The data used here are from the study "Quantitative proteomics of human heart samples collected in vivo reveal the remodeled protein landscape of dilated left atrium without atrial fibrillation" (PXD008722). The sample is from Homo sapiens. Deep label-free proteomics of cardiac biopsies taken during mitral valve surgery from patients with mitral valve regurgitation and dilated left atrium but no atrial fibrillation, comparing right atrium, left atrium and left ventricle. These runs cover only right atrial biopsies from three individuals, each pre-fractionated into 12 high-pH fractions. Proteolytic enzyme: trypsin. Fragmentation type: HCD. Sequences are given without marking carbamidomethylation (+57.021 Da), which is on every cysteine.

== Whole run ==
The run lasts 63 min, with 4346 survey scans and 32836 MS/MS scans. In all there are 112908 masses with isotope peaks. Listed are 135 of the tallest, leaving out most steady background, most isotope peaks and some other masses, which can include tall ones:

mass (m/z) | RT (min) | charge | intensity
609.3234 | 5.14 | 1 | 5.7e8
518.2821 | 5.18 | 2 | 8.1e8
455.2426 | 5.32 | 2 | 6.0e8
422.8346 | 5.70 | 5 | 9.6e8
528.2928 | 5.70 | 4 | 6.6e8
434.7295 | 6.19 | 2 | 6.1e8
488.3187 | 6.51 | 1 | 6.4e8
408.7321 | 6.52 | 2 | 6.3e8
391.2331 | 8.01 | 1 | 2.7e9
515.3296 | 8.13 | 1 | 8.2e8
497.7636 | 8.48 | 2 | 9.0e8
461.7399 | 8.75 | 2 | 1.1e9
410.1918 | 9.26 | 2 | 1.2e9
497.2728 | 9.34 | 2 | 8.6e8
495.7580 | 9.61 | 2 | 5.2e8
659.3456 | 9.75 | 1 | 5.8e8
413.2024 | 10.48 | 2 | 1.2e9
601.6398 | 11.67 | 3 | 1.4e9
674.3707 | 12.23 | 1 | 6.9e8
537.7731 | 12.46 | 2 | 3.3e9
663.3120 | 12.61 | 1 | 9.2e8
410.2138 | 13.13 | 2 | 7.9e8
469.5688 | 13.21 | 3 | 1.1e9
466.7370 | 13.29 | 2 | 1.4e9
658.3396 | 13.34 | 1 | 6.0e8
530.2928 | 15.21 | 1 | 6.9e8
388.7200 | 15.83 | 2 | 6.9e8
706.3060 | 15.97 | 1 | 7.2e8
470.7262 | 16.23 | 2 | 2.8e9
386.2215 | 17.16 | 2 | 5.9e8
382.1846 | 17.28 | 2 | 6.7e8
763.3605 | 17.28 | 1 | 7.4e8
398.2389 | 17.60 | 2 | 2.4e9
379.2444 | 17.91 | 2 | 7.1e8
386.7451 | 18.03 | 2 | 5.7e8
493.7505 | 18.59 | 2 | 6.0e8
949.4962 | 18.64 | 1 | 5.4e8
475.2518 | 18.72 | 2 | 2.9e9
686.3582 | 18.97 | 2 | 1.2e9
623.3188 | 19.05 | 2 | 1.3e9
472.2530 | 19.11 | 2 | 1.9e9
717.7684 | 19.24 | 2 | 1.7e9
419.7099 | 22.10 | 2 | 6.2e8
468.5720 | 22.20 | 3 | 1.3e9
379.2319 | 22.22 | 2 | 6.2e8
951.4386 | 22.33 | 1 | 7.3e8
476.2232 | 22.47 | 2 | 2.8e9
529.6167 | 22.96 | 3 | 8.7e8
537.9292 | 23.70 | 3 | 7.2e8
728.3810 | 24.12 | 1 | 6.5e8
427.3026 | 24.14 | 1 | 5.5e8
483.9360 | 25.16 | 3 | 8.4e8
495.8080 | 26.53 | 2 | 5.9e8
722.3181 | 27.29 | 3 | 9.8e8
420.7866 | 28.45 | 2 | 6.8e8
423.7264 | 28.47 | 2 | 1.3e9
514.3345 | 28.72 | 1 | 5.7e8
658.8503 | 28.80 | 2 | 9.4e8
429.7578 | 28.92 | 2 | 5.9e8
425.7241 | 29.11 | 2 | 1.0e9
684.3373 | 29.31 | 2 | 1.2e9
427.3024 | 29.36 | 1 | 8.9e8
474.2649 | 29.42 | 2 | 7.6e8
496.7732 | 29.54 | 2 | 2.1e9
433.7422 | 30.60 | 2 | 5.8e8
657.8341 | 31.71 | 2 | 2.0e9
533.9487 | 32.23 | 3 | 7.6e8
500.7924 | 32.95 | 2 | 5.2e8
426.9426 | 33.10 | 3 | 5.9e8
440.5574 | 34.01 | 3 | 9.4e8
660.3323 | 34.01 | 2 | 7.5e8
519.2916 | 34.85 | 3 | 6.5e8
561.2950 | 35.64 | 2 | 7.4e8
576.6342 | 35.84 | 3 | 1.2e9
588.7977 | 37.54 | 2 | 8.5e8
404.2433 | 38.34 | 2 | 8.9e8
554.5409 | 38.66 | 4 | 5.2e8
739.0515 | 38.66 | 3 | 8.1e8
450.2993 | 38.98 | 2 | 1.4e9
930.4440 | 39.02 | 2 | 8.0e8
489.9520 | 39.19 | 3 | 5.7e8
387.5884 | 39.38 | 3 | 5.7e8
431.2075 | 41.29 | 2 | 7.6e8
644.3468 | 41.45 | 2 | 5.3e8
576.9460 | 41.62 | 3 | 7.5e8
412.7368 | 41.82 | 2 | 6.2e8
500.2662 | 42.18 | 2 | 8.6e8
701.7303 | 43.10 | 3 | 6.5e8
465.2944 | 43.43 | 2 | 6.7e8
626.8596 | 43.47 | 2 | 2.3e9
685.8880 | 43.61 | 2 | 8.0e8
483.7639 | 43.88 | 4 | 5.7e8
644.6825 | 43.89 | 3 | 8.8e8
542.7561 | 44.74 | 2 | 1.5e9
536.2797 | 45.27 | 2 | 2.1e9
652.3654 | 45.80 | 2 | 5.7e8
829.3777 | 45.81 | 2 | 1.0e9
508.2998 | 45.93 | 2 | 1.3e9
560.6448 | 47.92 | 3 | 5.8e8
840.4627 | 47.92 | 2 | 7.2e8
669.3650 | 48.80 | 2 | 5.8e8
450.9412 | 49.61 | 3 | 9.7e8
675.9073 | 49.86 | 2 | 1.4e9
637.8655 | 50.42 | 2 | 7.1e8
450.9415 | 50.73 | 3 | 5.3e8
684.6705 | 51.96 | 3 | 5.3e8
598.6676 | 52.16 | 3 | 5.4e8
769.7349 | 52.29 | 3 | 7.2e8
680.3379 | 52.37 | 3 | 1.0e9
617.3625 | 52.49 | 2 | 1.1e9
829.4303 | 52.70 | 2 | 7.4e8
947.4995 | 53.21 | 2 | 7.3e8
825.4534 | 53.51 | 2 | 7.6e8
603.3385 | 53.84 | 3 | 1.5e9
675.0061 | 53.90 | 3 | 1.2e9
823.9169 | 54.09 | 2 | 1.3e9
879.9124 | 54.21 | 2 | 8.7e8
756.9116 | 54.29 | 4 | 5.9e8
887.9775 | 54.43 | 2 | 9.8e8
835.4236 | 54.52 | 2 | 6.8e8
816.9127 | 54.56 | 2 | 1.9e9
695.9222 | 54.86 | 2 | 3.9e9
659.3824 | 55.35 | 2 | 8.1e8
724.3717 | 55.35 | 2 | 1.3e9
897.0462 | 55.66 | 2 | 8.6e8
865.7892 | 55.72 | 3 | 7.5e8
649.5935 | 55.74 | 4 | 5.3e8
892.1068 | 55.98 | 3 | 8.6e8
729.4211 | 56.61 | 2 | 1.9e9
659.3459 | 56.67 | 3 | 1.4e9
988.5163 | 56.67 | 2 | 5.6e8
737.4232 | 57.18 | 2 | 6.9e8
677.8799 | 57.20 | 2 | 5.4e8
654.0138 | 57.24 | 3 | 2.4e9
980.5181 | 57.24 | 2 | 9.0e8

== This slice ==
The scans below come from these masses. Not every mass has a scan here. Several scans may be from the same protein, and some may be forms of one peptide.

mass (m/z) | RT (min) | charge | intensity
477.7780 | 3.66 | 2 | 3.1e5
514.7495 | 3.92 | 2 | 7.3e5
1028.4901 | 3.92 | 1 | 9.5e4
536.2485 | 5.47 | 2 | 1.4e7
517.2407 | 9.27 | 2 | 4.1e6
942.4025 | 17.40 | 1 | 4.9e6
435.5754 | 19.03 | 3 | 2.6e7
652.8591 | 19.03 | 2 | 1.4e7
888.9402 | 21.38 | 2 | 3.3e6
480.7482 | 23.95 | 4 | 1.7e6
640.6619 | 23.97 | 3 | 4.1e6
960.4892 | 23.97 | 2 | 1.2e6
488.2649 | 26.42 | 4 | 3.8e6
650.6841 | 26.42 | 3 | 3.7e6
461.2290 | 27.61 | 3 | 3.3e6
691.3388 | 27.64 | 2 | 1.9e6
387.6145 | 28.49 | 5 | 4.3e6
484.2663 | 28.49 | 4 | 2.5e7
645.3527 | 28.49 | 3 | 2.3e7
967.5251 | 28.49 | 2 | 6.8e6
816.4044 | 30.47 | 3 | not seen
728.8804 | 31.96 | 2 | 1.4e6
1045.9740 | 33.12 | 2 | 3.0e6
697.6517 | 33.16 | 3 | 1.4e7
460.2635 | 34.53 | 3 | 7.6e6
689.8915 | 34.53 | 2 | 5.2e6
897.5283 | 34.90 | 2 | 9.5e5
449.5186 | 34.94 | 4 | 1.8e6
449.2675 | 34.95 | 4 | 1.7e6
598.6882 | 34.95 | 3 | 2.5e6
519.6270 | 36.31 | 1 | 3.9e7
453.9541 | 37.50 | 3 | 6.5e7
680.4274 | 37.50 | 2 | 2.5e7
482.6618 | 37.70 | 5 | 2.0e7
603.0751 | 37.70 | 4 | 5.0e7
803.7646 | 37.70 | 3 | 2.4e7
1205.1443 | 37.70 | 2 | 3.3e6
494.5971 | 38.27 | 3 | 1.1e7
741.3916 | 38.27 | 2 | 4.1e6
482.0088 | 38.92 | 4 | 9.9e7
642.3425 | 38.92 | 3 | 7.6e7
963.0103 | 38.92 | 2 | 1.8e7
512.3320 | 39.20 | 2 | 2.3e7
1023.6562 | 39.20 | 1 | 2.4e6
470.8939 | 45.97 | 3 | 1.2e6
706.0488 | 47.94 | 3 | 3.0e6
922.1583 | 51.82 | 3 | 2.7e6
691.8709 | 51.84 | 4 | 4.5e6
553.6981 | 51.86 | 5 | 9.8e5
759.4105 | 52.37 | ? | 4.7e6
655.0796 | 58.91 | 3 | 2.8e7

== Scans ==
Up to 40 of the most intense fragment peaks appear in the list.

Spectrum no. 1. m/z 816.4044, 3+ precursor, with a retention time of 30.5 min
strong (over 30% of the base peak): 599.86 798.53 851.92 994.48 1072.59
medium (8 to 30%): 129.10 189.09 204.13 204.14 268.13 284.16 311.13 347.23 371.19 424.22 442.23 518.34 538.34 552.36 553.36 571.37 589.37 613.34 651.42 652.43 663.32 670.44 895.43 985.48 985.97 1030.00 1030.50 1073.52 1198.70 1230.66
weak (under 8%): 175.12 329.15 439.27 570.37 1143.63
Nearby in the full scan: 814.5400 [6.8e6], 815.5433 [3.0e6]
Peak labels: 175.12 y1, 189.09 b2, 284.16 b3-H2O, 371.19 b4-H2O, 442.23 b5-H2O, 613.34 y5, 851.92 y15(2+), 895.43 y16(2+), 985.48 y18-H2O(2+), 985.97 y18-NH3(2+), 994.48 y18(2+), 1030.00 y19(2+), 1030.50 y19(2+) M+1, 1072.59 y9, 1073.52 y20(2+), 1143.63 y10, 1230.66 y11
Proposed sequence: STLSAPTSPCSQSAPSFKPNQVR
Probability correct: 0.99
From: FH1/FH2 domain-containing protein 3 (FHOD3, Q2V2M9)

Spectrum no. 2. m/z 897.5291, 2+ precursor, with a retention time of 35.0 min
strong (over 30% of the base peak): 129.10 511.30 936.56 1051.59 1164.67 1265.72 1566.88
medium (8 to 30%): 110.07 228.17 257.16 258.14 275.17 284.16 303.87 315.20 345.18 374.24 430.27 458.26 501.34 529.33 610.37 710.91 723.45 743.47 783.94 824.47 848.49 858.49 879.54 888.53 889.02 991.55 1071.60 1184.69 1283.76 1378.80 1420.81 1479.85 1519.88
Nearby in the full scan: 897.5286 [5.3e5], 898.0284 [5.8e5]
Peak labels: 110.07 H immonium, 129.10 y1-H2O, 228.17 b2, 257.16 y2-H2O, 258.14 y2-NH3, 275.17 y2, 315.20 b3, 374.24 y3, 430.27 KSTI internal, 458.26 b9(2+), 501.34 a5, 511.30 y4, 529.33 b5, 610.37 y5, 710.91 b14(2+), 723.45 y6, 743.47 b7, 783.94 y15(2+), 824.47 b16(2+), 858.49 b8, 879.54 y8, 889.02 precursor-NH3(2+), 936.56 y9, 1051.59 y10, 1071.60 b11, 1164.67 y11, 1184.69 b12, 1265.72 y12, 1283.76 b13, 1378.80 y13, 1420.81 b14, 1479.85 y14, 1519.88 b15, 1566.88 y15
Proposed sequence: VKSTITLDGGVLVHVQK
Probability correct: 0.99
From: Fatty acid-binding protein, adipocyte (FABP4, P15090)

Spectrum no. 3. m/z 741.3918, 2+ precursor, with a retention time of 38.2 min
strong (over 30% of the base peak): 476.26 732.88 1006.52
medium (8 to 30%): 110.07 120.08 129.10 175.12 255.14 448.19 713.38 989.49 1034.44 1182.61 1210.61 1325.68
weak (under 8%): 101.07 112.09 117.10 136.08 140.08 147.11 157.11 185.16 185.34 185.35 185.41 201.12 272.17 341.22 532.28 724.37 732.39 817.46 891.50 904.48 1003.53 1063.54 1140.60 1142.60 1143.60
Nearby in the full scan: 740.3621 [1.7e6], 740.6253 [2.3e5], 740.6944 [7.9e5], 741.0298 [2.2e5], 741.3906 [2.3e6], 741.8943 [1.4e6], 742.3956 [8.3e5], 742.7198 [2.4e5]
Peak labels: 101.07 Q immonium, 110.07 H immonium, 112.09 R-NH3 immonium, 120.08 F immonium, 157.11 y1-H2O, 175.12 y1, 255.14 y2-NH3, 272.17 y2, 476.26 y4, 532.28 b9(2+), 732.39 precursor-H2O(2+), 732.88 precursor-NH3(2+), 817.46 y7, 891.50 b7, 989.49 b8-NH3, 1003.53 y8, 1006.52 b8, 1063.54 b9, 1140.60 y9, 1182.61 a10, 1210.61 b10, 1325.68 y11
Proposed sequence: RGQHWLLDGFPR
Probability correct: 0.99
From: Adenylate kinase 4, mitochondrial (AK4, P27144)

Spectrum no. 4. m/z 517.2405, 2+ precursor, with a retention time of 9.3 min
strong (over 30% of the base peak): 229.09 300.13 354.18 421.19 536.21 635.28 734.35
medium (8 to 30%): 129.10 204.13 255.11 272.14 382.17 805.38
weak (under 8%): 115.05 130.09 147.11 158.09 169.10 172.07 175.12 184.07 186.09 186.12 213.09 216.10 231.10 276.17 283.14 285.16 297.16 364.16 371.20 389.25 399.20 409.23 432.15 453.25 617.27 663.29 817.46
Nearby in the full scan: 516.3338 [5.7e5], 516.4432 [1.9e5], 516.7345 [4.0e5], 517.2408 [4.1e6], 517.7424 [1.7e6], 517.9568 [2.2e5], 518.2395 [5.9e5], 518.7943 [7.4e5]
Peak labels: 115.05 b2, 129.10 y1-H2O, 130.09 y1-NH3, 147.11 y1, 158.09 NA-CO internal, 172.07 GN internal, 186.09 NA internal, 186.12 y2-H2O, 204.13 y2, 229.09 b3, 272.14 a4, 285.16 NAV internal, 300.13 b4, 364.16 y3, 371.20 a5, 382.17 b5-NH3, 399.20 b5, 421.19 y4, 432.15 VDGC internal, 536.21 y5, 617.27 y6-H2O, 635.28 y6, 734.35 y7, 805.38 y8
Proposed sequence: GGNAVVDGCGK
Probability correct: 0.99
From: Glutamate--cysteine ligase catalytic subunit (GCLC, P48506)

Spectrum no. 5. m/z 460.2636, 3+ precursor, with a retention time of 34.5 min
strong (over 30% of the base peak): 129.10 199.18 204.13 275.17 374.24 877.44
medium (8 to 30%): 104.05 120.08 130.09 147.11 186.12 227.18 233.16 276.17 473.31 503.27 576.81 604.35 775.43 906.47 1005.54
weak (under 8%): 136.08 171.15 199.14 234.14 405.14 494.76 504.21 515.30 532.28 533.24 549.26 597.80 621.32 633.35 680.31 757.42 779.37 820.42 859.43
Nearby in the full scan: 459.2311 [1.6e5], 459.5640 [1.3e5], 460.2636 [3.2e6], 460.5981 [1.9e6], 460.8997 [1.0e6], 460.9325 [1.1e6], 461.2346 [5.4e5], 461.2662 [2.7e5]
Peak labels: 104.05 M immonium, 120.08 F immonium, 129.10 y1-H2O, 130.09 y1-NH3, 147.11 y1, 171.15 VV-CO internal, 186.12 y2-H2O, 199.14 VV internal, 199.18 a2, 204.13 y2, 227.18 b2, 275.17 y3, 276.17 FK internal, 374.24 b3, 405.14 GSEM internal, 473.31 y5, 494.76 b9-NH3(2+), 503.27 b9(2+), 576.81 y11(2+), 604.35 y6, 633.35 y12(2+), 757.42 b7-H2O, 775.43 b7, 820.42 y8, 859.43 y9-H2O, 877.44 y9, 906.47 b8, 1005.54 b9
Proposed sequence: LLFKGSEMVVAGK
Probability correct: 0.99
From: Inter-alpha-trypsin inhibitor heavy chain H4 (ITIH4, Q14624)

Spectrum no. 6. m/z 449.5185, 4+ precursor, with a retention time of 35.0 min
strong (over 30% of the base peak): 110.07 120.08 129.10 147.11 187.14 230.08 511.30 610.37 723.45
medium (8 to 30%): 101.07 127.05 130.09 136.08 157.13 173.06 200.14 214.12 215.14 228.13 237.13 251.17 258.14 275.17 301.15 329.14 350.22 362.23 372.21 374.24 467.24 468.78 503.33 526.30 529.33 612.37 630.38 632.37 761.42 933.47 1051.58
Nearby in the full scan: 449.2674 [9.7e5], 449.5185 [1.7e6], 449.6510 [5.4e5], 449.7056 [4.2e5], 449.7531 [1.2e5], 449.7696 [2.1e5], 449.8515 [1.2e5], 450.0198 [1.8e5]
Peak labels: 101.07 Q immonium, 110.07 H immonium, 129.10 y1-H2O, 130.09 y1-NH3, 147.11 y1, 173.06 DG internal, 187.14 TI-CO internal, 200.14 VQ-CO internal, 214.12 GGV internal, 215.14 TI internal, 228.13 VQ internal, 230.08 DGG internal, 237.13 VH internal, 258.14 y2-NH3, 275.17 y2, 329.14 DGGV internal, 350.22 LVH internal, 362.23 y6(2+), 374.24 y3, 468.78 y9(2+), 511.30 y4, 526.30 y10(2+), 529.33 b5, 610.37 y5, 612.37 b6-H2O, 630.38 b6, 723.45 y6, 1051.58 y10
Proposed sequence: VKSTITLDGGVLVHVQK isolated at M+1
Probability correct: 0.99
From: Fatty acid-binding protein, adipocyte (FABP4, P15090)

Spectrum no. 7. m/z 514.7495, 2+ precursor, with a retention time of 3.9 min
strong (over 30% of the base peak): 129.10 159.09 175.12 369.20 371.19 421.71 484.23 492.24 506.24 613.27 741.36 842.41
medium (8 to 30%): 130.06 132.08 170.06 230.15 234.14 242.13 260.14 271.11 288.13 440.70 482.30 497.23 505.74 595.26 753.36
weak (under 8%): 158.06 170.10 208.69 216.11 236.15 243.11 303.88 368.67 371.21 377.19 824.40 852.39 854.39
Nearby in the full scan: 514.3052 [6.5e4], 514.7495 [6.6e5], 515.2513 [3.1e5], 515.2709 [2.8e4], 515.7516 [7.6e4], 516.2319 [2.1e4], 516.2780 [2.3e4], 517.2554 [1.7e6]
Peak labels: 159.09 W immonium, 175.12 y1, 230.15 TK internal, 260.14 a2, 288.13 b2, 369.20 y3, 371.19 y6(2+), 421.71 y7(2+), 484.23 y4, 505.74 precursor-H2O(2+), 506.24 precursor-NH3(2+), 595.26 y5-H2O, 613.27 y5, 741.36 y6, 824.40 y7-H2O, 842.41 y7
Proposed sequence: WTKEDGHR
Probability correct: 0.99
From: Alpha-adducin (ADD1, P35611)

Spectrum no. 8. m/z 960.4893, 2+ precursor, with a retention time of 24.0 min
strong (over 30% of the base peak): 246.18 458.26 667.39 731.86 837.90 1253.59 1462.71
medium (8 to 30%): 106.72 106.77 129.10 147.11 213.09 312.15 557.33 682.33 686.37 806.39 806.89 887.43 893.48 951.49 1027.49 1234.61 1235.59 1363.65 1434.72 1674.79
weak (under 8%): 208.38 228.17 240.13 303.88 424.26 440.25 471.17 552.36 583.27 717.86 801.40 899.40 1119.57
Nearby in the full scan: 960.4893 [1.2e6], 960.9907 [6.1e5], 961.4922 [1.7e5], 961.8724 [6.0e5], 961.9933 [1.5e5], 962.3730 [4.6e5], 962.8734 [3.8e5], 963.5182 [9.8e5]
Peak labels: 129.10 y1-H2O, 147.11 y1, 213.09 DP internal, 228.17 y2-H2O, 246.18 y2, 312.15 VPD internal, 424.26 b4, 440.25 y4-H2O, 458.26 y4, 471.17 EPED internal, 552.36 b5, 557.33 y5, 667.39 b6, 682.33 b12(2+), 686.37 y6, 731.86 b13(2+), 801.40 y7, 837.90 b15(2+), 887.43 b16(2+), 893.48 b8, 951.49 precursor-H2O(2+), 1027.49 y9, 1119.57 b10, 1234.61 b11, 1253.59 y11, 1363.65 b12, 1434.72 a13, 1462.71 b13, 1674.79 b15
Proposed sequence: GPLRKDPEPEDEVPDVK
Probability correct: 0.99
From: Small ribosomal subunit protein uS5m (MRPS5, P82675)

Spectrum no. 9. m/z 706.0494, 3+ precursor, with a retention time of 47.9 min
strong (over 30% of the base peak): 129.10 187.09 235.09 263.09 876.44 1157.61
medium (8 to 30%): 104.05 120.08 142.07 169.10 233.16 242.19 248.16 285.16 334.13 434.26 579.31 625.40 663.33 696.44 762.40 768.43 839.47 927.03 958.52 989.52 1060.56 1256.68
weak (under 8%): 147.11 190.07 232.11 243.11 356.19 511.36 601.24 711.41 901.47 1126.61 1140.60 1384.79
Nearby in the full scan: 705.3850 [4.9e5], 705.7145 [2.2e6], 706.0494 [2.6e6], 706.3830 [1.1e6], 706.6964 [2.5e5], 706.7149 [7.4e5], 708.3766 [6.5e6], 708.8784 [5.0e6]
Peak labels: 104.05 M immonium, 129.10 y1-H2O, 147.11 y1, 169.10 PA internal, 235.09 a2, 242.19 LK internal, 243.11 ANG internal, 248.16 y2, 263.09 b2, 285.16 NGI internal, 334.13 b3, 356.19 ANGI internal, 434.26 y4, 579.31 y11(2+), 601.24 b6-NH3, 663.33 y6, 762.40 y7, 876.44 y8, 927.03 y18(2+), 958.52 b9, 989.52 y9, 1060.56 y10, 1126.61 b11, 1140.60 y11-NH3, 1157.61 y11, 1256.68 y12, 1384.79 y13
Proposed sequence: MMANGILKVPAINVNDSVTK isolated at M+1
Probability correct: 0.90
From: Adenosylhomocysteinase (AHCY, P23526)

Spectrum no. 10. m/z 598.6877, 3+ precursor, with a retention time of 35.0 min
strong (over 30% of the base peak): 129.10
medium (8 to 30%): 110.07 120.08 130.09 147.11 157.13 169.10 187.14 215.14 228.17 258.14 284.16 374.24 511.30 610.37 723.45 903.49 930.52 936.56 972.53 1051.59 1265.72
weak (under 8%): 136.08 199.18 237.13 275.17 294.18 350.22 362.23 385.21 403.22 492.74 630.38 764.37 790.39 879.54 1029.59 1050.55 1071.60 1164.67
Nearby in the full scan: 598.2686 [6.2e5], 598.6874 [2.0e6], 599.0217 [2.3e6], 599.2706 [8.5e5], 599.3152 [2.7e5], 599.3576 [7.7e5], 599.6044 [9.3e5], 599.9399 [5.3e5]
Same neutral mass as scan 2, in a different charge state and at about the same time. Recurring here: scan 2's y4, y5, y6, y8, y9, y10, y11 and y12.
Peak labels: 110.07 H immonium, 129.10 y1-H2O, 130.09 y1-NH3, 147.11 y1, 187.14 TI-CO internal, 215.14 TI internal, 228.17 b2, 237.13 VH internal, 258.14 y2-NH3, 275.17 y2, 350.22 LVH internal, 362.23 y6(2+), 374.24 y3, 403.22 STIT internal, 511.30 y4, 610.37 y5, 630.38 b6, 723.45 y6, 879.54 y8, 936.56 y9, 972.53 b10, 1051.59 y10, 1071.60 b11, 1164.67 y11, 1265.72 y12
Proposed sequence: VKSTITLDGGVLVHVQK
Probability correct: 0.99
From: Fatty acid-binding protein, adipocyte (FABP4, P15090)

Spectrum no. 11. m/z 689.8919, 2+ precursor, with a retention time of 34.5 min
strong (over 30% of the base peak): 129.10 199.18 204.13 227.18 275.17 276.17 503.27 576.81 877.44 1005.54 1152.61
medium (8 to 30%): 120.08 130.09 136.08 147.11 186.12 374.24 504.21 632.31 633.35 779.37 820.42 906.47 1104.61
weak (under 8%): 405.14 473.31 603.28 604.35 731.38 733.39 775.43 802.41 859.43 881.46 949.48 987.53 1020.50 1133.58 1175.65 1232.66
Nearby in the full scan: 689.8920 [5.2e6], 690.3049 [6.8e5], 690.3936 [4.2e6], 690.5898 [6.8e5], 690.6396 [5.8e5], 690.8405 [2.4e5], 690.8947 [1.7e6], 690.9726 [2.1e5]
Same neutral mass as scan 5, in a different charge state and at about the same time. Shared peaks include scan 5's y2, y3, y5, y6, y8, y9, y11(2+) and y12(2+).
Peak labels: 120.08 F immonium, 129.10 y1-H2O, 130.09 y1-NH3, 147.11 y1, 186.12 y2-H2O, 199.18 a2, 204.13 y2, 227.18 b2, 275.17 y3, 276.17 FK internal, 374.24 b3, 405.14 GSEM internal, 473.31 y5, 503.27 b9(2+), 576.81 y11(2+), 604.35 y6, 633.35 y12(2+), 733.39 y7, 775.43 b7, 802.41 y8-H2O, 820.42 y8, 859.43 y9-H2O, 877.44 y9, 906.47 b8, 987.53 b9-H2O, 1005.54 b9, 1104.61 b10, 1152.61 y11, 1175.65 b11
Proposed sequence: LLFKGSEMVVAGK
Probability correct: 0.99
From: Inter-alpha-trypsin inhibitor heavy chain H4 (ITIH4, Q14624)

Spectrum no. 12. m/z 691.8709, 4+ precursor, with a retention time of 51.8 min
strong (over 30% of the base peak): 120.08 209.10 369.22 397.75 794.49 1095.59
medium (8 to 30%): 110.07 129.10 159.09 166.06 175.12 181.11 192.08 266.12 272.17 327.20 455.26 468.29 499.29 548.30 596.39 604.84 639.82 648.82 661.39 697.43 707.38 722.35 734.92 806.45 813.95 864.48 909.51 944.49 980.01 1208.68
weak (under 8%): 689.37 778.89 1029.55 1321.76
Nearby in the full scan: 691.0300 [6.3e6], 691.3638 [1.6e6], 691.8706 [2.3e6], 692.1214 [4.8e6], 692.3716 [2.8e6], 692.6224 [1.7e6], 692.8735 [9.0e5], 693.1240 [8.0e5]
Peak labels: 110.07 H immonium, 120.08 F immonium, 159.09 W immonium, 175.12 y1, 181.11 a2, 209.10 b2, 266.12 b3, 272.17 y2, 327.20 PTK internal, 369.22 y3, 397.75 y7(2+), 455.26 y8(2+), 468.29 y4, 548.30 y9(2+), 596.39 y5, 604.84 y10(2+), 639.82 b13-H2O(2+), 648.82 b13(2+), 661.39 y11(2+), 689.37 b7-H2O, 697.43 y6, 707.38 b7, 722.35 b14(2+), 734.92 y12(2+), 778.89 b15(2+), 794.49 y7, 806.45 b8, 813.95 y14(2+), 864.48 y15(2+), 909.51 y8, 944.49 y16(2+), 980.01 y17(2+), 1029.55 y18(2+), 1095.59 y9, 1208.68 y10, 1321.76 y11
Proposed sequence: AHGVDKVVACTSAFLLWDPTKVPPR
Probability correct: 0.99
From: Flavin reductase (NADPH) (BLVRB, P30043)

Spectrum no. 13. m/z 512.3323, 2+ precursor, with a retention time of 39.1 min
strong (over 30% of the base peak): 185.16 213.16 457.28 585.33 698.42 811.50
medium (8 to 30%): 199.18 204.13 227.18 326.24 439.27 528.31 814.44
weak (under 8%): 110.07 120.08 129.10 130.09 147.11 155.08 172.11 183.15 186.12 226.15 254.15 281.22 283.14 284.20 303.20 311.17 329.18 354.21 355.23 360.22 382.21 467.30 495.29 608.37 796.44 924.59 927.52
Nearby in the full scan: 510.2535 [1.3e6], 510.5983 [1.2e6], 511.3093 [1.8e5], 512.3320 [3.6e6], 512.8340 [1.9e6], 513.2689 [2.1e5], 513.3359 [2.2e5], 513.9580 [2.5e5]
Peak labels: 129.10 y1-H2O, 130.09 y1-NH3, 147.11 y1, 155.08 PG internal, 185.16 a2, 186.12 y2-H2O, 199.18 LL-CO internal, 204.13 y2, 213.16 b2, 227.18 LL internal, 254.15 PGV internal, 283.14 GAPG internal, 284.20 LLG internal, 303.20 y3, 311.17 PGVG internal, 326.24 b3, 355.23 LLGA internal, 360.22 y4, 457.28 y5, 528.31 y6, 585.33 y7, 698.42 y8, 811.50 y9, 924.59 y10
Proposed sequence: VLLLGAPGVGK
Probability correct: 0.99
From: GTP-binding protein RAD (RRAD, P55042)

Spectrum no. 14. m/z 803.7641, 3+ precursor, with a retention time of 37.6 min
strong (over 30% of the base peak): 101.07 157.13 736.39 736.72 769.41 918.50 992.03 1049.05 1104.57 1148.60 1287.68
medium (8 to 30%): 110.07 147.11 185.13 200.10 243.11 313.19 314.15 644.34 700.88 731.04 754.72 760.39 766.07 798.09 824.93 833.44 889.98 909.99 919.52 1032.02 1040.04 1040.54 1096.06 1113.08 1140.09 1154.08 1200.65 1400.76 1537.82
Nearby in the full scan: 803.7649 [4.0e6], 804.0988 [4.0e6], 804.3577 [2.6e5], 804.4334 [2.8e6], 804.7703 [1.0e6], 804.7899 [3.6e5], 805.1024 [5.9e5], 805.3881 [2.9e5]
Peak labels: 101.07 Q immonium, 110.07 H immonium, 147.11 y1, 157.13 a2, 185.13 b2, 200.10 AQ internal, 243.11 QN internal, 313.19 b3, 314.15 AQN internal, 644.34 y11(2+), 700.88 y12(2+), 766.07 y20(3+), 769.41 y13(2+), 798.09 precursor-NH3(3+), 824.93 y14-NH3(2+), 833.44 y14(2+), 889.98 y15(2+), 909.99 y16-NH3(2+), 918.50 y16(2+), 992.03 y17(2+), 1040.04 y18-H2O(2+), 1040.54 y18-NH3(2+), 1049.05 y18(2+), 1104.57 y19-NH3(2+), 1113.08 y19(2+), 1140.09 y20-NH3(2+), 1148.60 y20(2+), 1200.65 y10, 1287.68 y11, 1400.76 y12, 1537.82 y13
Proposed sequence: IAQNFGLQHLSSGHFLRENIK
Probability correct: 0.99
From: Adenylate kinase 4, mitochondrial (AK4, P27144)

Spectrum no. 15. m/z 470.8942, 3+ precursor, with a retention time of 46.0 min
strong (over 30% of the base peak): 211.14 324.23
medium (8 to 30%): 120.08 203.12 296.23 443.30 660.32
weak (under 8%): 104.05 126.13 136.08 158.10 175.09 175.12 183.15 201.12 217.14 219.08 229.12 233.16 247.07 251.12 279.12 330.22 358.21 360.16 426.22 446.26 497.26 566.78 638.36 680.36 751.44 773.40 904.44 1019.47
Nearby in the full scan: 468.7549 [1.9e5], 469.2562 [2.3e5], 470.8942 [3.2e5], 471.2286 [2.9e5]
Peak labels: 104.05 M immonium, 120.08 F immonium, 136.08 Y immonium, 175.12 y1, 251.12 a2, 279.12 b2, 360.16 MLD internal, 426.22 y3, 497.26 y4, 566.78 y9(2+), 660.32 y5, 773.40 y6, 904.44 y7, 1019.47 y8
Proposed sequence: FMLDMLYAHNR
Probability correct: 0.99
From: FH1/FH2 domain-containing protein 3 (FHOD3, Q2V2M9)

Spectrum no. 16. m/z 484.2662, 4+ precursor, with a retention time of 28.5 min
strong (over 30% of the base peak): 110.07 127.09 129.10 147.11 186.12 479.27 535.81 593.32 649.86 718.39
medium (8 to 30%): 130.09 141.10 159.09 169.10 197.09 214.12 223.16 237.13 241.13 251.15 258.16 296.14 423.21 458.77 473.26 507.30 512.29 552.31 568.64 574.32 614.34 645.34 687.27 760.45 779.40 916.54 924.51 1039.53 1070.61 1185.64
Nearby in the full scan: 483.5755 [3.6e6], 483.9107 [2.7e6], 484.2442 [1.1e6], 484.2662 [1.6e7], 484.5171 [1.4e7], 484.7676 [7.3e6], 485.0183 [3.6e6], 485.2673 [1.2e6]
Peak labels: 110.07 H immonium, 129.10 y1-H2O, 130.09 y1-NH3, 147.11 y1, 159.09 W immonium, 186.12 a2, 197.09 b2-NH3, 214.12 b2, 223.16 HL-CO internal, 237.13 VH internal, 251.15 HL internal, 423.21 WVH internal, 458.77 y8(2+), 479.27 y13(3+), 507.30 y9(2+), 512.29 y14(3+), 535.81 y10(2+), 574.32 y15(3+), 593.32 y11(2+), 649.86 y12(2+), 718.39 y13(2+), 760.45 y6, 916.54 y8, 1070.61 y10, 1185.64 y11
Proposed sequence: NVWVHLDGPGVTRPMKK
Probability correct: 0.99
From: Coagulation factor XIII A chain (F13A1, P00488)

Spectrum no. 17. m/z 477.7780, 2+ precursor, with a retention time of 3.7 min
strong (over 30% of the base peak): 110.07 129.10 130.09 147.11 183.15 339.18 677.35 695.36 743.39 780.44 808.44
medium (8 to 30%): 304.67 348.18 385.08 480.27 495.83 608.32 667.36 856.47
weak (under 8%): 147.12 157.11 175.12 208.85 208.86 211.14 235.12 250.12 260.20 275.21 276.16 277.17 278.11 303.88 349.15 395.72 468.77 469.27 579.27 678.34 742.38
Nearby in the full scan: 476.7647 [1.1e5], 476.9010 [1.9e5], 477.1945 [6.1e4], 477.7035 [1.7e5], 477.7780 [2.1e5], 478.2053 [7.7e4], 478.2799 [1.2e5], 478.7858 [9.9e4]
Peak labels: 110.07 H immonium, 129.10 y1-H2O, 130.09 y1-NH3, 147.11 y1, 260.20 y2, 304.67 b5(2+), 339.18 b6-H2O(2+), 348.18 b6(2+), 395.72 b7-H2O(2+), 468.77 precursor-H2O(2+), 469.27 precursor-NH3(2+), 480.27 b4, 608.32 b5, 667.36 a6, 677.35 b6-H2O, 695.36 b6, 780.44 a7, 808.44 b7
Proposed sequence: RHSVQSIK
Probability correct: 0.98
From: FH1/FH2 domain-containing protein 3 (FHOD3, Q2V2M9)

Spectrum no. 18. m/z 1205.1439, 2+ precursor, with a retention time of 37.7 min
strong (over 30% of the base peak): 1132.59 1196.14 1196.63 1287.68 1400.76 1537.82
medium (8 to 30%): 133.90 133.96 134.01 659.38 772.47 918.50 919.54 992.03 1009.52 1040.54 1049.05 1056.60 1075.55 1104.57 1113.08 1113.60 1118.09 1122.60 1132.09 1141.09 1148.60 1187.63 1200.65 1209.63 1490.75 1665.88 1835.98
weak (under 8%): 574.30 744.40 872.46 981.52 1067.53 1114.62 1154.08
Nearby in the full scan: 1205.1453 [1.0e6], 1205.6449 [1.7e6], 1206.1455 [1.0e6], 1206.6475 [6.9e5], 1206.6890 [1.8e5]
The same neutral mass as scan 14, in a different charge state and at about the same time. Shared peaks include that scan's y11, y12, y13, y16(2+), y17(2+), y18(2+), y19(2+) and y20(2+).
Peak labels: 574.30 b5, 659.38 y5, 744.40 b7, 772.47 y6, 872.46 b8, 918.50 y16(2+), 919.54 y7, 981.52 a9, 992.03 y17(2+), 1009.52 b9, 1040.54 y18-NH3(2+), 1049.05 y18(2+), 1056.60 y8, 1075.55 b19(2+), 1104.57 y19-NH3(2+), 1113.08 y19(2+), 1122.60 b10, 1132.09 b20(2+), 1132.59 b20(2+) M+1, 1148.60 y20(2+), 1196.14 precursor-H2O(2+), 1196.63 precursor-NH3(2+), 1200.65 y10, 1209.63 b11, 1287.68 y11, 1400.76 y12, 1490.75 b14, 1537.82 y13, 1665.88 y14, 1835.98 y16
Proposed sequence: IAQNFGLQHLSSGHFLRENIK
Probability correct: 0.99
From: Adenylate kinase 4, mitochondrial (AK4, P27144)

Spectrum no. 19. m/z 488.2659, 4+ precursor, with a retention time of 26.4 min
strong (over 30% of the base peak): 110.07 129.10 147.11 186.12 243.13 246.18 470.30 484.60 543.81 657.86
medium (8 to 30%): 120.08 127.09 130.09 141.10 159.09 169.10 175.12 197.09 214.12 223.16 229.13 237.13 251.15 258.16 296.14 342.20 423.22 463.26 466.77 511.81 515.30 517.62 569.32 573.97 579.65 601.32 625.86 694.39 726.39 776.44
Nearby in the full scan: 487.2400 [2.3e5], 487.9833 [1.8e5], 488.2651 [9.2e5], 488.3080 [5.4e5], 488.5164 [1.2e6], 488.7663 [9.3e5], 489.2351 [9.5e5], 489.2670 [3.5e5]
Relative to scan 16, the neutral mass is about 16.00 Da heavier. Shared peaks include that scan's b2 and y1. Shifted by that mass, divided by the ion's charge: scan 16's y6 to 776.44, y8(2+) to 466.77, y9(2+) to 515.30, y10(2+) to 543.81, y11(2+) to 601.32.
Peak labels: 110.07 H immonium, 129.10 y1-H2O, 130.09 y1-NH3, 147.11 y1, 159.09 W immonium, 186.12 a2, 197.09 b2-NH3, 214.12 b2, 223.16 HL-CO internal, 237.13 VH internal, 251.15 HL internal, 423.22 WVH internal, 466.77 y8(2+), 484.60 y13(3+), 511.81 y10-CH4SO(2+), 515.30 y9(2+), 517.62 y14(3+), 543.81 y10(2+), 569.32 y11-CH4SO(2+), 579.65 y15(3+), 601.32 y11(2+), 625.86 y12-CH4SO(2+), 657.86 y12(2+), 694.39 y13-CH4SO(2+), 726.39 y13(2+), 776.44 y6
Proposed sequence: NVWVHLDGPGVTRPM[+15.9949]KK
Probability correct: 0.99
From: Coagulation factor XIII A chain (F13A1, P00488)

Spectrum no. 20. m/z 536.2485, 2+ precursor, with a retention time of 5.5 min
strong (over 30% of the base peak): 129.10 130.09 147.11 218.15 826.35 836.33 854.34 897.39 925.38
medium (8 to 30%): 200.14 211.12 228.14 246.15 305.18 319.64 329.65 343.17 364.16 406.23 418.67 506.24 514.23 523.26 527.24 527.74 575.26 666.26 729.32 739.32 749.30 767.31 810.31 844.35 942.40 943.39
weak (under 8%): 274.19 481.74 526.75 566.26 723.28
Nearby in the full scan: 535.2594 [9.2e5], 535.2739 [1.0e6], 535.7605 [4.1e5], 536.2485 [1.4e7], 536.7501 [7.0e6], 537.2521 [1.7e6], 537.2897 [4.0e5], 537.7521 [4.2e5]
Peak labels: 129.10 y1-H2O, 130.09 y1-NH3, 147.11 y1, 200.14 y2-H2O, 211.12 b2-NH3, 218.15 y2, 228.14 b2, 305.18 y3, 343.17 b3, 406.23 y4, 418.67 b7-H2O(2+), 506.24 b4, 527.24 precursor-H2O(2+), 527.74 precursor-NH3(2+), 566.26 y5, 666.26 b5, 729.32 y6, 739.32 a6, 749.30 b6-H2O, 767.31 b6, 826.35 a7, 836.33 b7-H2O, 844.35 y7, 854.34 b7, 897.39 a8, 925.38 b8
Proposed sequence: ARDYCTSAK
Probability correct: 0.99
From: COP9 signalosome complex subunit 1 (GPS1, Q13098)

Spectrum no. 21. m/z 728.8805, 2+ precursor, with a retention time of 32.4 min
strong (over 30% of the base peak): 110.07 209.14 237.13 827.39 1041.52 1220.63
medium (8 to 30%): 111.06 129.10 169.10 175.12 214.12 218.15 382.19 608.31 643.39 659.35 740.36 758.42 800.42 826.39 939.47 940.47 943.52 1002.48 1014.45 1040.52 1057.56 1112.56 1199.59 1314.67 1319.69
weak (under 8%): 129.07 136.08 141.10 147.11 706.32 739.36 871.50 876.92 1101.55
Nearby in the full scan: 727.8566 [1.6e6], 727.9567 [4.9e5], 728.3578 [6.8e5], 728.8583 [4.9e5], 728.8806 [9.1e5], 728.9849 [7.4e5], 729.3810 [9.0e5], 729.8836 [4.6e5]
Peak labels: 110.07 H immonium, 136.08 Y immonium, 175.12 y1, 209.14 a2, 237.13 b2, 382.19 b3-H2O, 643.39 y5, 758.42 y6, 871.50 y7, 1057.56 y9, 1220.63 y10, 1319.69 y11
Proposed sequence: HVYGELDVQIQR
Probability correct: 0.99
From: Coagulation factor XIII A chain (F13A1, P00488)
Probably co-isolated: AGAGSATLSMAYAGAR [z=2] - 129.07 b2, 608.31 y6, 739.36 y7, 826.39 y8, 939.47 y9, 1040.52 y10

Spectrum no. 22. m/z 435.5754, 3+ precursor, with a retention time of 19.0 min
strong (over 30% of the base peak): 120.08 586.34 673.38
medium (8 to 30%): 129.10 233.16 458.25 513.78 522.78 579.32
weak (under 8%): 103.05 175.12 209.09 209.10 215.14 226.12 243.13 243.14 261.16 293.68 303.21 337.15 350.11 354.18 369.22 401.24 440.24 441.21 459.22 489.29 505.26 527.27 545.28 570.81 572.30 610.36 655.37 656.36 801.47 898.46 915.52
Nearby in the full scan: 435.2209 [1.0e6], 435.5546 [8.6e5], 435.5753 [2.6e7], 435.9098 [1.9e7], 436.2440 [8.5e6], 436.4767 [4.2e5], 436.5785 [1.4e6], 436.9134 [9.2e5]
Peak labels: 120.08 F immonium, 129.10 y1-H2O, 215.14 LE-CO internal, 233.16 a2, 243.13 LE internal, 243.14 NK internal, 261.16 b2, 293.68 y4(2+), 303.21 y2, 401.24 y6(2+), 440.24 PWR internal, 459.22 ENKS internal, 489.29 y3, 513.78 y8-H2O(2+), 522.78 y8(2+), 527.27 SPWR internal, 579.32 y9(2+), 586.34 y4, 655.37 y5-H2O, 673.38 y5, 801.47 y6, 915.52 y7
Proposed sequence: FLENKSPWRK
Probability correct: 0.99
From: NADH dehydrogenase [ubiquinone] 1 beta subcomplex subunit 6 (NDUFB6, O95139)

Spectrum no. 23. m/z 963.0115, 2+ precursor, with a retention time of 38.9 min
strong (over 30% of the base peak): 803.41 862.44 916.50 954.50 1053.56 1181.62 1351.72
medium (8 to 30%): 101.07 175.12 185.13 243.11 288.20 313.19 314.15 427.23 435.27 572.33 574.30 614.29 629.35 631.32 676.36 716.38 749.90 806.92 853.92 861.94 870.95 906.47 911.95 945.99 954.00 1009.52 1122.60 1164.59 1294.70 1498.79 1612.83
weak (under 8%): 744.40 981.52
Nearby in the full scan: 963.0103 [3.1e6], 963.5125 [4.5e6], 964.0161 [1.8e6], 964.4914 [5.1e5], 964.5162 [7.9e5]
Compared with scan 14, the neutral mass is about 484.26 Da lighter. Shared peaks include scan 14's b2 and b3. Moved by the same mass, divided by the ion's charge: that scan's y10 to 716.38 (y6 here), y11 to 803.41 (y7 here), y12 to 916.50 (y8 here), y13 to 1053.56 (y9 here), y16(2+) to 676.36 (y12(2+) here).
Peak labels: 101.07 Q immonium, 175.12 y1, 185.13 b2, 243.11 QN internal, 288.20 y2, 313.19 b3, 314.15 AQN internal, 427.23 b4, 435.27 y3, 572.33 y4, 574.30 b5, 614.29 b6-NH3, 629.35 y5, 631.32 b6, 676.36 y12(2+), 716.38 y6, 744.40 b7, 749.90 y13(2+), 803.41 y7, 806.92 y14(2+), 861.94 y15-H2O(2+), 862.44 y15-NH3(2+), 870.95 y15(2+), 906.47 y16(2+), 916.50 y8, 954.00 precursor-H2O(2+), 954.50 precursor-NH3(2+), 981.52 a9, 1009.52 b9, 1053.56 y9, 1122.60 b10, 1164.59 y10-NH3, 1181.62 y10, 1294.70 y11, 1351.72 y12, 1498.79 y13, 1612.83 y14
Proposed sequence: IAQNFGLQHLSSGHFLR
Probability correct: 0.99
From: Adenylate kinase 4, mitochondrial (AK4, P27144)

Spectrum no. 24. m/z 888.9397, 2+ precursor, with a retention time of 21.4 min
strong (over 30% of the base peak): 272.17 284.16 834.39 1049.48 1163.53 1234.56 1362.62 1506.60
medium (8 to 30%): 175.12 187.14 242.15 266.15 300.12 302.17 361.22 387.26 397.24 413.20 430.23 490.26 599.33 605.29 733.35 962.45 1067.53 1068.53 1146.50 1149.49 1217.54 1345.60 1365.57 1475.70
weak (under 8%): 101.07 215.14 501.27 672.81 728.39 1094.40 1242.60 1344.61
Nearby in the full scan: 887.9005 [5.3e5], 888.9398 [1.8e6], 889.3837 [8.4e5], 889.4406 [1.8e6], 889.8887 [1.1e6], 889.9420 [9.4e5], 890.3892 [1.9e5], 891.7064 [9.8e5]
Peak labels: 101.07 Q immonium, 175.12 y1, 187.14 TL-CO internal, 215.14 TL internal, 242.15 LQ internal, 284.16 b3-H2O, 302.17 b3, 361.22 y3, 397.24 b4-H2O, 430.23 STLQ internal, 490.26 y4, 605.29 y5, 672.81 y12-H2O(2+), 728.39 b7, 733.35 y6, 834.39 y7, 962.45 y8, 1049.48 y9, 1146.50 y10-NH3, 1163.53 y10, 1217.54 y11-NH3, 1234.56 y11, 1344.61 y12-H2O, 1345.60 y12-NH3, 1362.62 y12, 1475.70 y13
Proposed sequence: ISTLQANSQTQDESVR
Probability correct: 0.99
From: FH1/FH2 domain-containing protein 3 (FHOD3, Q2V2M9)

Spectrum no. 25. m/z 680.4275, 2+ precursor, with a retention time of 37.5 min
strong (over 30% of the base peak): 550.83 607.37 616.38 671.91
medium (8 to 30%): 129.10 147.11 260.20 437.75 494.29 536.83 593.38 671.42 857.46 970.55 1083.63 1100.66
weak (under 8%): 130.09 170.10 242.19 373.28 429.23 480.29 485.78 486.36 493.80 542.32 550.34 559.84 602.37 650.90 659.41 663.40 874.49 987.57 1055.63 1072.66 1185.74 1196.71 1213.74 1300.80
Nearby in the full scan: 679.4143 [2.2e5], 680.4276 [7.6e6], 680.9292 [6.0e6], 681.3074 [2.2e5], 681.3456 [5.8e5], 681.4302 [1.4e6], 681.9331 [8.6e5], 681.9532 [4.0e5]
Peak labels: 129.10 y1-H2O, 130.09 y1-NH3, 147.11 y1, 242.19 y2-H2O, 260.20 y2, 373.28 y3, 429.23 b7-NH3(2+), 437.75 b7(2+), 485.78 b8-NH3(2+), 486.36 y4, 494.29 b8(2+), 542.32 b9-NH3(2+), 550.83 b9(2+), 593.38 y10-H2O(2+), 602.37 y10(2+), 607.37 b10(2+), 671.42 precursor-H2O(2+), 671.91 precursor-NH3(2+), 857.46 b7-NH3, 874.49 b7, 970.55 b8-NH3, 987.57 b8, 1072.66 a9, 1083.63 b9-NH3, 1100.66 b9, 1185.74 a10, 1196.71 b10-NH3, 1213.74 b10
Proposed sequence: RRLGVYELLLK
Probability correct: 0.99
From: Inter-alpha-trypsin inhibitor heavy chain H4 (ITIH4, Q14624)

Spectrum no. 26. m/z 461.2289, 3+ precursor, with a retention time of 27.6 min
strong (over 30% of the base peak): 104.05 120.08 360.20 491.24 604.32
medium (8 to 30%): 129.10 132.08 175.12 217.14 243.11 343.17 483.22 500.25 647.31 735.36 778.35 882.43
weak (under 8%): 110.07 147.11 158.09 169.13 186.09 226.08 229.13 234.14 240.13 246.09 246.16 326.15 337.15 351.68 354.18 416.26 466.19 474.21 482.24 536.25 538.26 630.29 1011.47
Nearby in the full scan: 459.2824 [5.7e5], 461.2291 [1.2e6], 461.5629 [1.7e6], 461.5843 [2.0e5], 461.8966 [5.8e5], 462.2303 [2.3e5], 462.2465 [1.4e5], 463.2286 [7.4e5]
Peak labels: 104.05 M immonium, 120.08 F immonium, 158.09 y1-NH3, 175.12 y1, 186.09 NA internal, 226.08 b2-NH3, 229.13 y2-NH3, 243.11 b2, 246.09 MN internal, 246.16 y2, 343.17 y3-NH3, 354.18 b3-NH3, 360.20 y3, 474.21 y4-NH3, 482.24 b4-H2O, 483.22 b4-NH3, 491.24 y4, 500.25 b4, 536.25 KEFM internal, 604.32 y5, 630.29 b5-NH3, 647.31 b5, 735.36 y6, 778.35 b6, 882.43 y7, 1011.47 y8
Proposed sequence: NQKEFMLMNAR
Probability correct: 0.99
From: Plasminogen receptor (KT) (PLGRKT, Q9HBL7)

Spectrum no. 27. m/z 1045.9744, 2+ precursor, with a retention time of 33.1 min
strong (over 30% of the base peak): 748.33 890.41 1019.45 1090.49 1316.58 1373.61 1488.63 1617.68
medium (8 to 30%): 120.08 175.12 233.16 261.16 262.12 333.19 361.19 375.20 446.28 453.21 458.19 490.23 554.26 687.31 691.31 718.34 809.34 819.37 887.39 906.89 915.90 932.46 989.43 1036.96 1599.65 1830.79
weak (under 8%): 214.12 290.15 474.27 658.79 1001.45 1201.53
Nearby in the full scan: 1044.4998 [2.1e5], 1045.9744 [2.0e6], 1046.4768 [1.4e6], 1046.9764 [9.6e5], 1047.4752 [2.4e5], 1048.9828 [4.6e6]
Peak labels: 120.08 F immonium, 175.12 y1, 214.12 GGV internal, 233.16 a2, 261.16 b2, 262.12 FGG internal, 290.15 y2, 361.19 FGGV internal, 375.20 b4, 446.28 a5, 453.21 y3, 474.27 b5, 554.26 y4, 658.79 y12(2+), 687.31 y13(2+), 691.31 y5, 718.34 b7, 748.33 y6, 809.34 y15(2+), 819.37 y7, 887.39 y17(2+), 890.41 y8, 906.89 y18-H2O(2+), 915.90 y18(2+), 989.43 y19(2+), 1001.45 b10, 1019.45 y9, 1036.96 precursor-H2O(2+), 1090.49 y10, 1201.53 b12, 1316.58 y12, 1373.61 y13, 1488.63 y14, 1599.65 y15-H2O, 1617.68 y15, 1830.79 y18
Proposed sequence: IFGGVEDGPEAEAAGHTYDR
Probability correct: 0.99
From: GTP-binding protein RAD (RRAD, P55042)

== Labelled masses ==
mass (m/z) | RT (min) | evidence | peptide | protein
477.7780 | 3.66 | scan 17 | RHSVQSIK | FHOD3
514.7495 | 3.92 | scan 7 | WTKEDGHR | ADD1
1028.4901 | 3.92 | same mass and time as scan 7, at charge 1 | WTKEDGHR | ADD1
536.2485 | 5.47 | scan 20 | ARDYCTSAK | GPS1
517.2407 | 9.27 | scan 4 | GGNAVVDGCGK | GCLC
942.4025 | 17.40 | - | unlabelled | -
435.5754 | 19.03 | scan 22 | FLENKSPWRK | NDUFB6
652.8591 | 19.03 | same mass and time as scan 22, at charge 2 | FLENKSPWRK | NDUFB6
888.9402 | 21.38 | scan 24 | ISTLQANSQTQDESVR | FHOD3
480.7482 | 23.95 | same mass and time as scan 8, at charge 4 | GPLRKDPEPEDEVPDVK | MRPS5
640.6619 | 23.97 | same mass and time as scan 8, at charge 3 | GPLRKDPEPEDEVPDVK | MRPS5
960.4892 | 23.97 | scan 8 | GPLRKDPEPEDEVPDVK | MRPS5
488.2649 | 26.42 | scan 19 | NVWVHLDGPGVTRPM[+15.9949]KK | F13A1
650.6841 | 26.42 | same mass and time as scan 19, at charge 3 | NVWVHLDGPGVTRPM[+15.9949]KK | F13A1
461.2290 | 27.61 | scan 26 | NQKEFMLMNAR | PLGRKT
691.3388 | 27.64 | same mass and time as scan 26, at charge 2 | NQKEFMLMNAR | PLGRKT
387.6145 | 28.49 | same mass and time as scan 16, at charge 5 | NVWVHLDGPGVTRPMKK | F13A1
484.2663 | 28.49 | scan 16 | NVWVHLDGPGVTRPMKK | F13A1
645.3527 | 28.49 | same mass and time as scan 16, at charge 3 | NVWVHLDGPGVTRPMKK | F13A1
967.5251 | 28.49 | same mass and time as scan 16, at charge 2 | NVWVHLDGPGVTRPMKK | F13A1
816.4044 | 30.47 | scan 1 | STLSAPTSPCSQSAPSFKPNQVR | FHOD3
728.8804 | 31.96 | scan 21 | HVYGELDVQIQR | F13A1
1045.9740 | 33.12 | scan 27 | IFGGVEDGPEAEAAGHTYDR | RRAD
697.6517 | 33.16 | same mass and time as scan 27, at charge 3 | IFGGVEDGPEAEAAGHTYDR | RRAD
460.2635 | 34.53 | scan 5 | LLFKGSEMVVAGK | ITIH4
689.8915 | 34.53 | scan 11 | LLFKGSEMVVAGK | ITIH4
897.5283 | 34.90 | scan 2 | VKSTITLDGGVLVHVQK | FABP4
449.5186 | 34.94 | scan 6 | VKSTITLDGGVLVHVQK isolated at M+1 | FABP4
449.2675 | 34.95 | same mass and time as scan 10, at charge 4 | VKSTITLDGGVLVHVQK | FABP4
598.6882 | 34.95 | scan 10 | VKSTITLDGGVLVHVQK | FABP4
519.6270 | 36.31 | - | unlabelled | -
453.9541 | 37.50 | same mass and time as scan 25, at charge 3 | RRLGVYELLLK | ITIH4
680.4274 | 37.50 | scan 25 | RRLGVYELLLK | ITIH4
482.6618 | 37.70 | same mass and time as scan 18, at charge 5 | IAQNFGLQHLSSGHFLRENIK | AK4
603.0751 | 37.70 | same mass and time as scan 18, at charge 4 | IAQNFGLQHLSSGHFLRENIK | AK4
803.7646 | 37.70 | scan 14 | IAQNFGLQHLSSGHFLRENIK | AK4
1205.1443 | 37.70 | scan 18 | IAQNFGLQHLSSGHFLRENIK | AK4
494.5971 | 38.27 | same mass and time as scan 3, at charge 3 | RGQHWLLDGFPR | AK4
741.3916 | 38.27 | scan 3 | RGQHWLLDGFPR | AK4
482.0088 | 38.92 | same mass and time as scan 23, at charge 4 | IAQNFGLQHLSSGHFLR | AK4
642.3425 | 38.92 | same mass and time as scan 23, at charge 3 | IAQNFGLQHLSSGHFLR | AK4
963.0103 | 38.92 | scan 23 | IAQNFGLQHLSSGHFLR | AK4
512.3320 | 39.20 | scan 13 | VLLLGAPGVGK | RRAD
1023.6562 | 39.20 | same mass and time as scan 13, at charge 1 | VLLLGAPGVGK | RRAD
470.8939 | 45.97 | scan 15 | FMLDMLYAHNR | FHOD3
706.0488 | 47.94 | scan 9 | MMANGILKVPAINVNDSVTK isolated at M+1 | AHCY
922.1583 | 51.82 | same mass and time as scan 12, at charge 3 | AHGVDKVVACTSAFLLWDPTKVPPR | BLVRB
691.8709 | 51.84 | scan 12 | AHGVDKVVACTSAFLLWDPTKVPPR | BLVRB
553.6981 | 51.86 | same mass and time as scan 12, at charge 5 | AHGVDKVVACTSAFLLWDPTKVPPR | BLVRB
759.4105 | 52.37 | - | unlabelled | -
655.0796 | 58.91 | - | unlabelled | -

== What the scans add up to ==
- Scans 1, 15, 17 and 24: 4 peptides of FH1/FH2 domain-containing protein 3 (FHOD3, Q2V2M9). These scans cover residues 364-394, 677-687 and 717-732 of its 1422 residues.
- Scans 3, 14, 18 and 23: 3 peptides of Adenylate kinase 4, mitochondrial (AK4, P27144). These scans cover residues 25-45 and 81-92 of its 223 residues.
- Scans 5, 11 and 25: 2 peptides of Inter-alpha-trypsin inhibitor heavy chain H4 (ITIH4, Q14624). These scans cover residues 152-162 and 484-496 of its 930 residues.
- Scans 13 and 27: 2 peptides of GTP-binding protein RAD (RRAD, P55042). These scans cover residues 94-104 and 110-129 of its 308 residues.
- Scans 16, 19 and 21: 2 peptides of Coagulation factor XIII A chain (F13A1, P00488). These scans cover residues 663-679 and 717-728 of its 732 residues.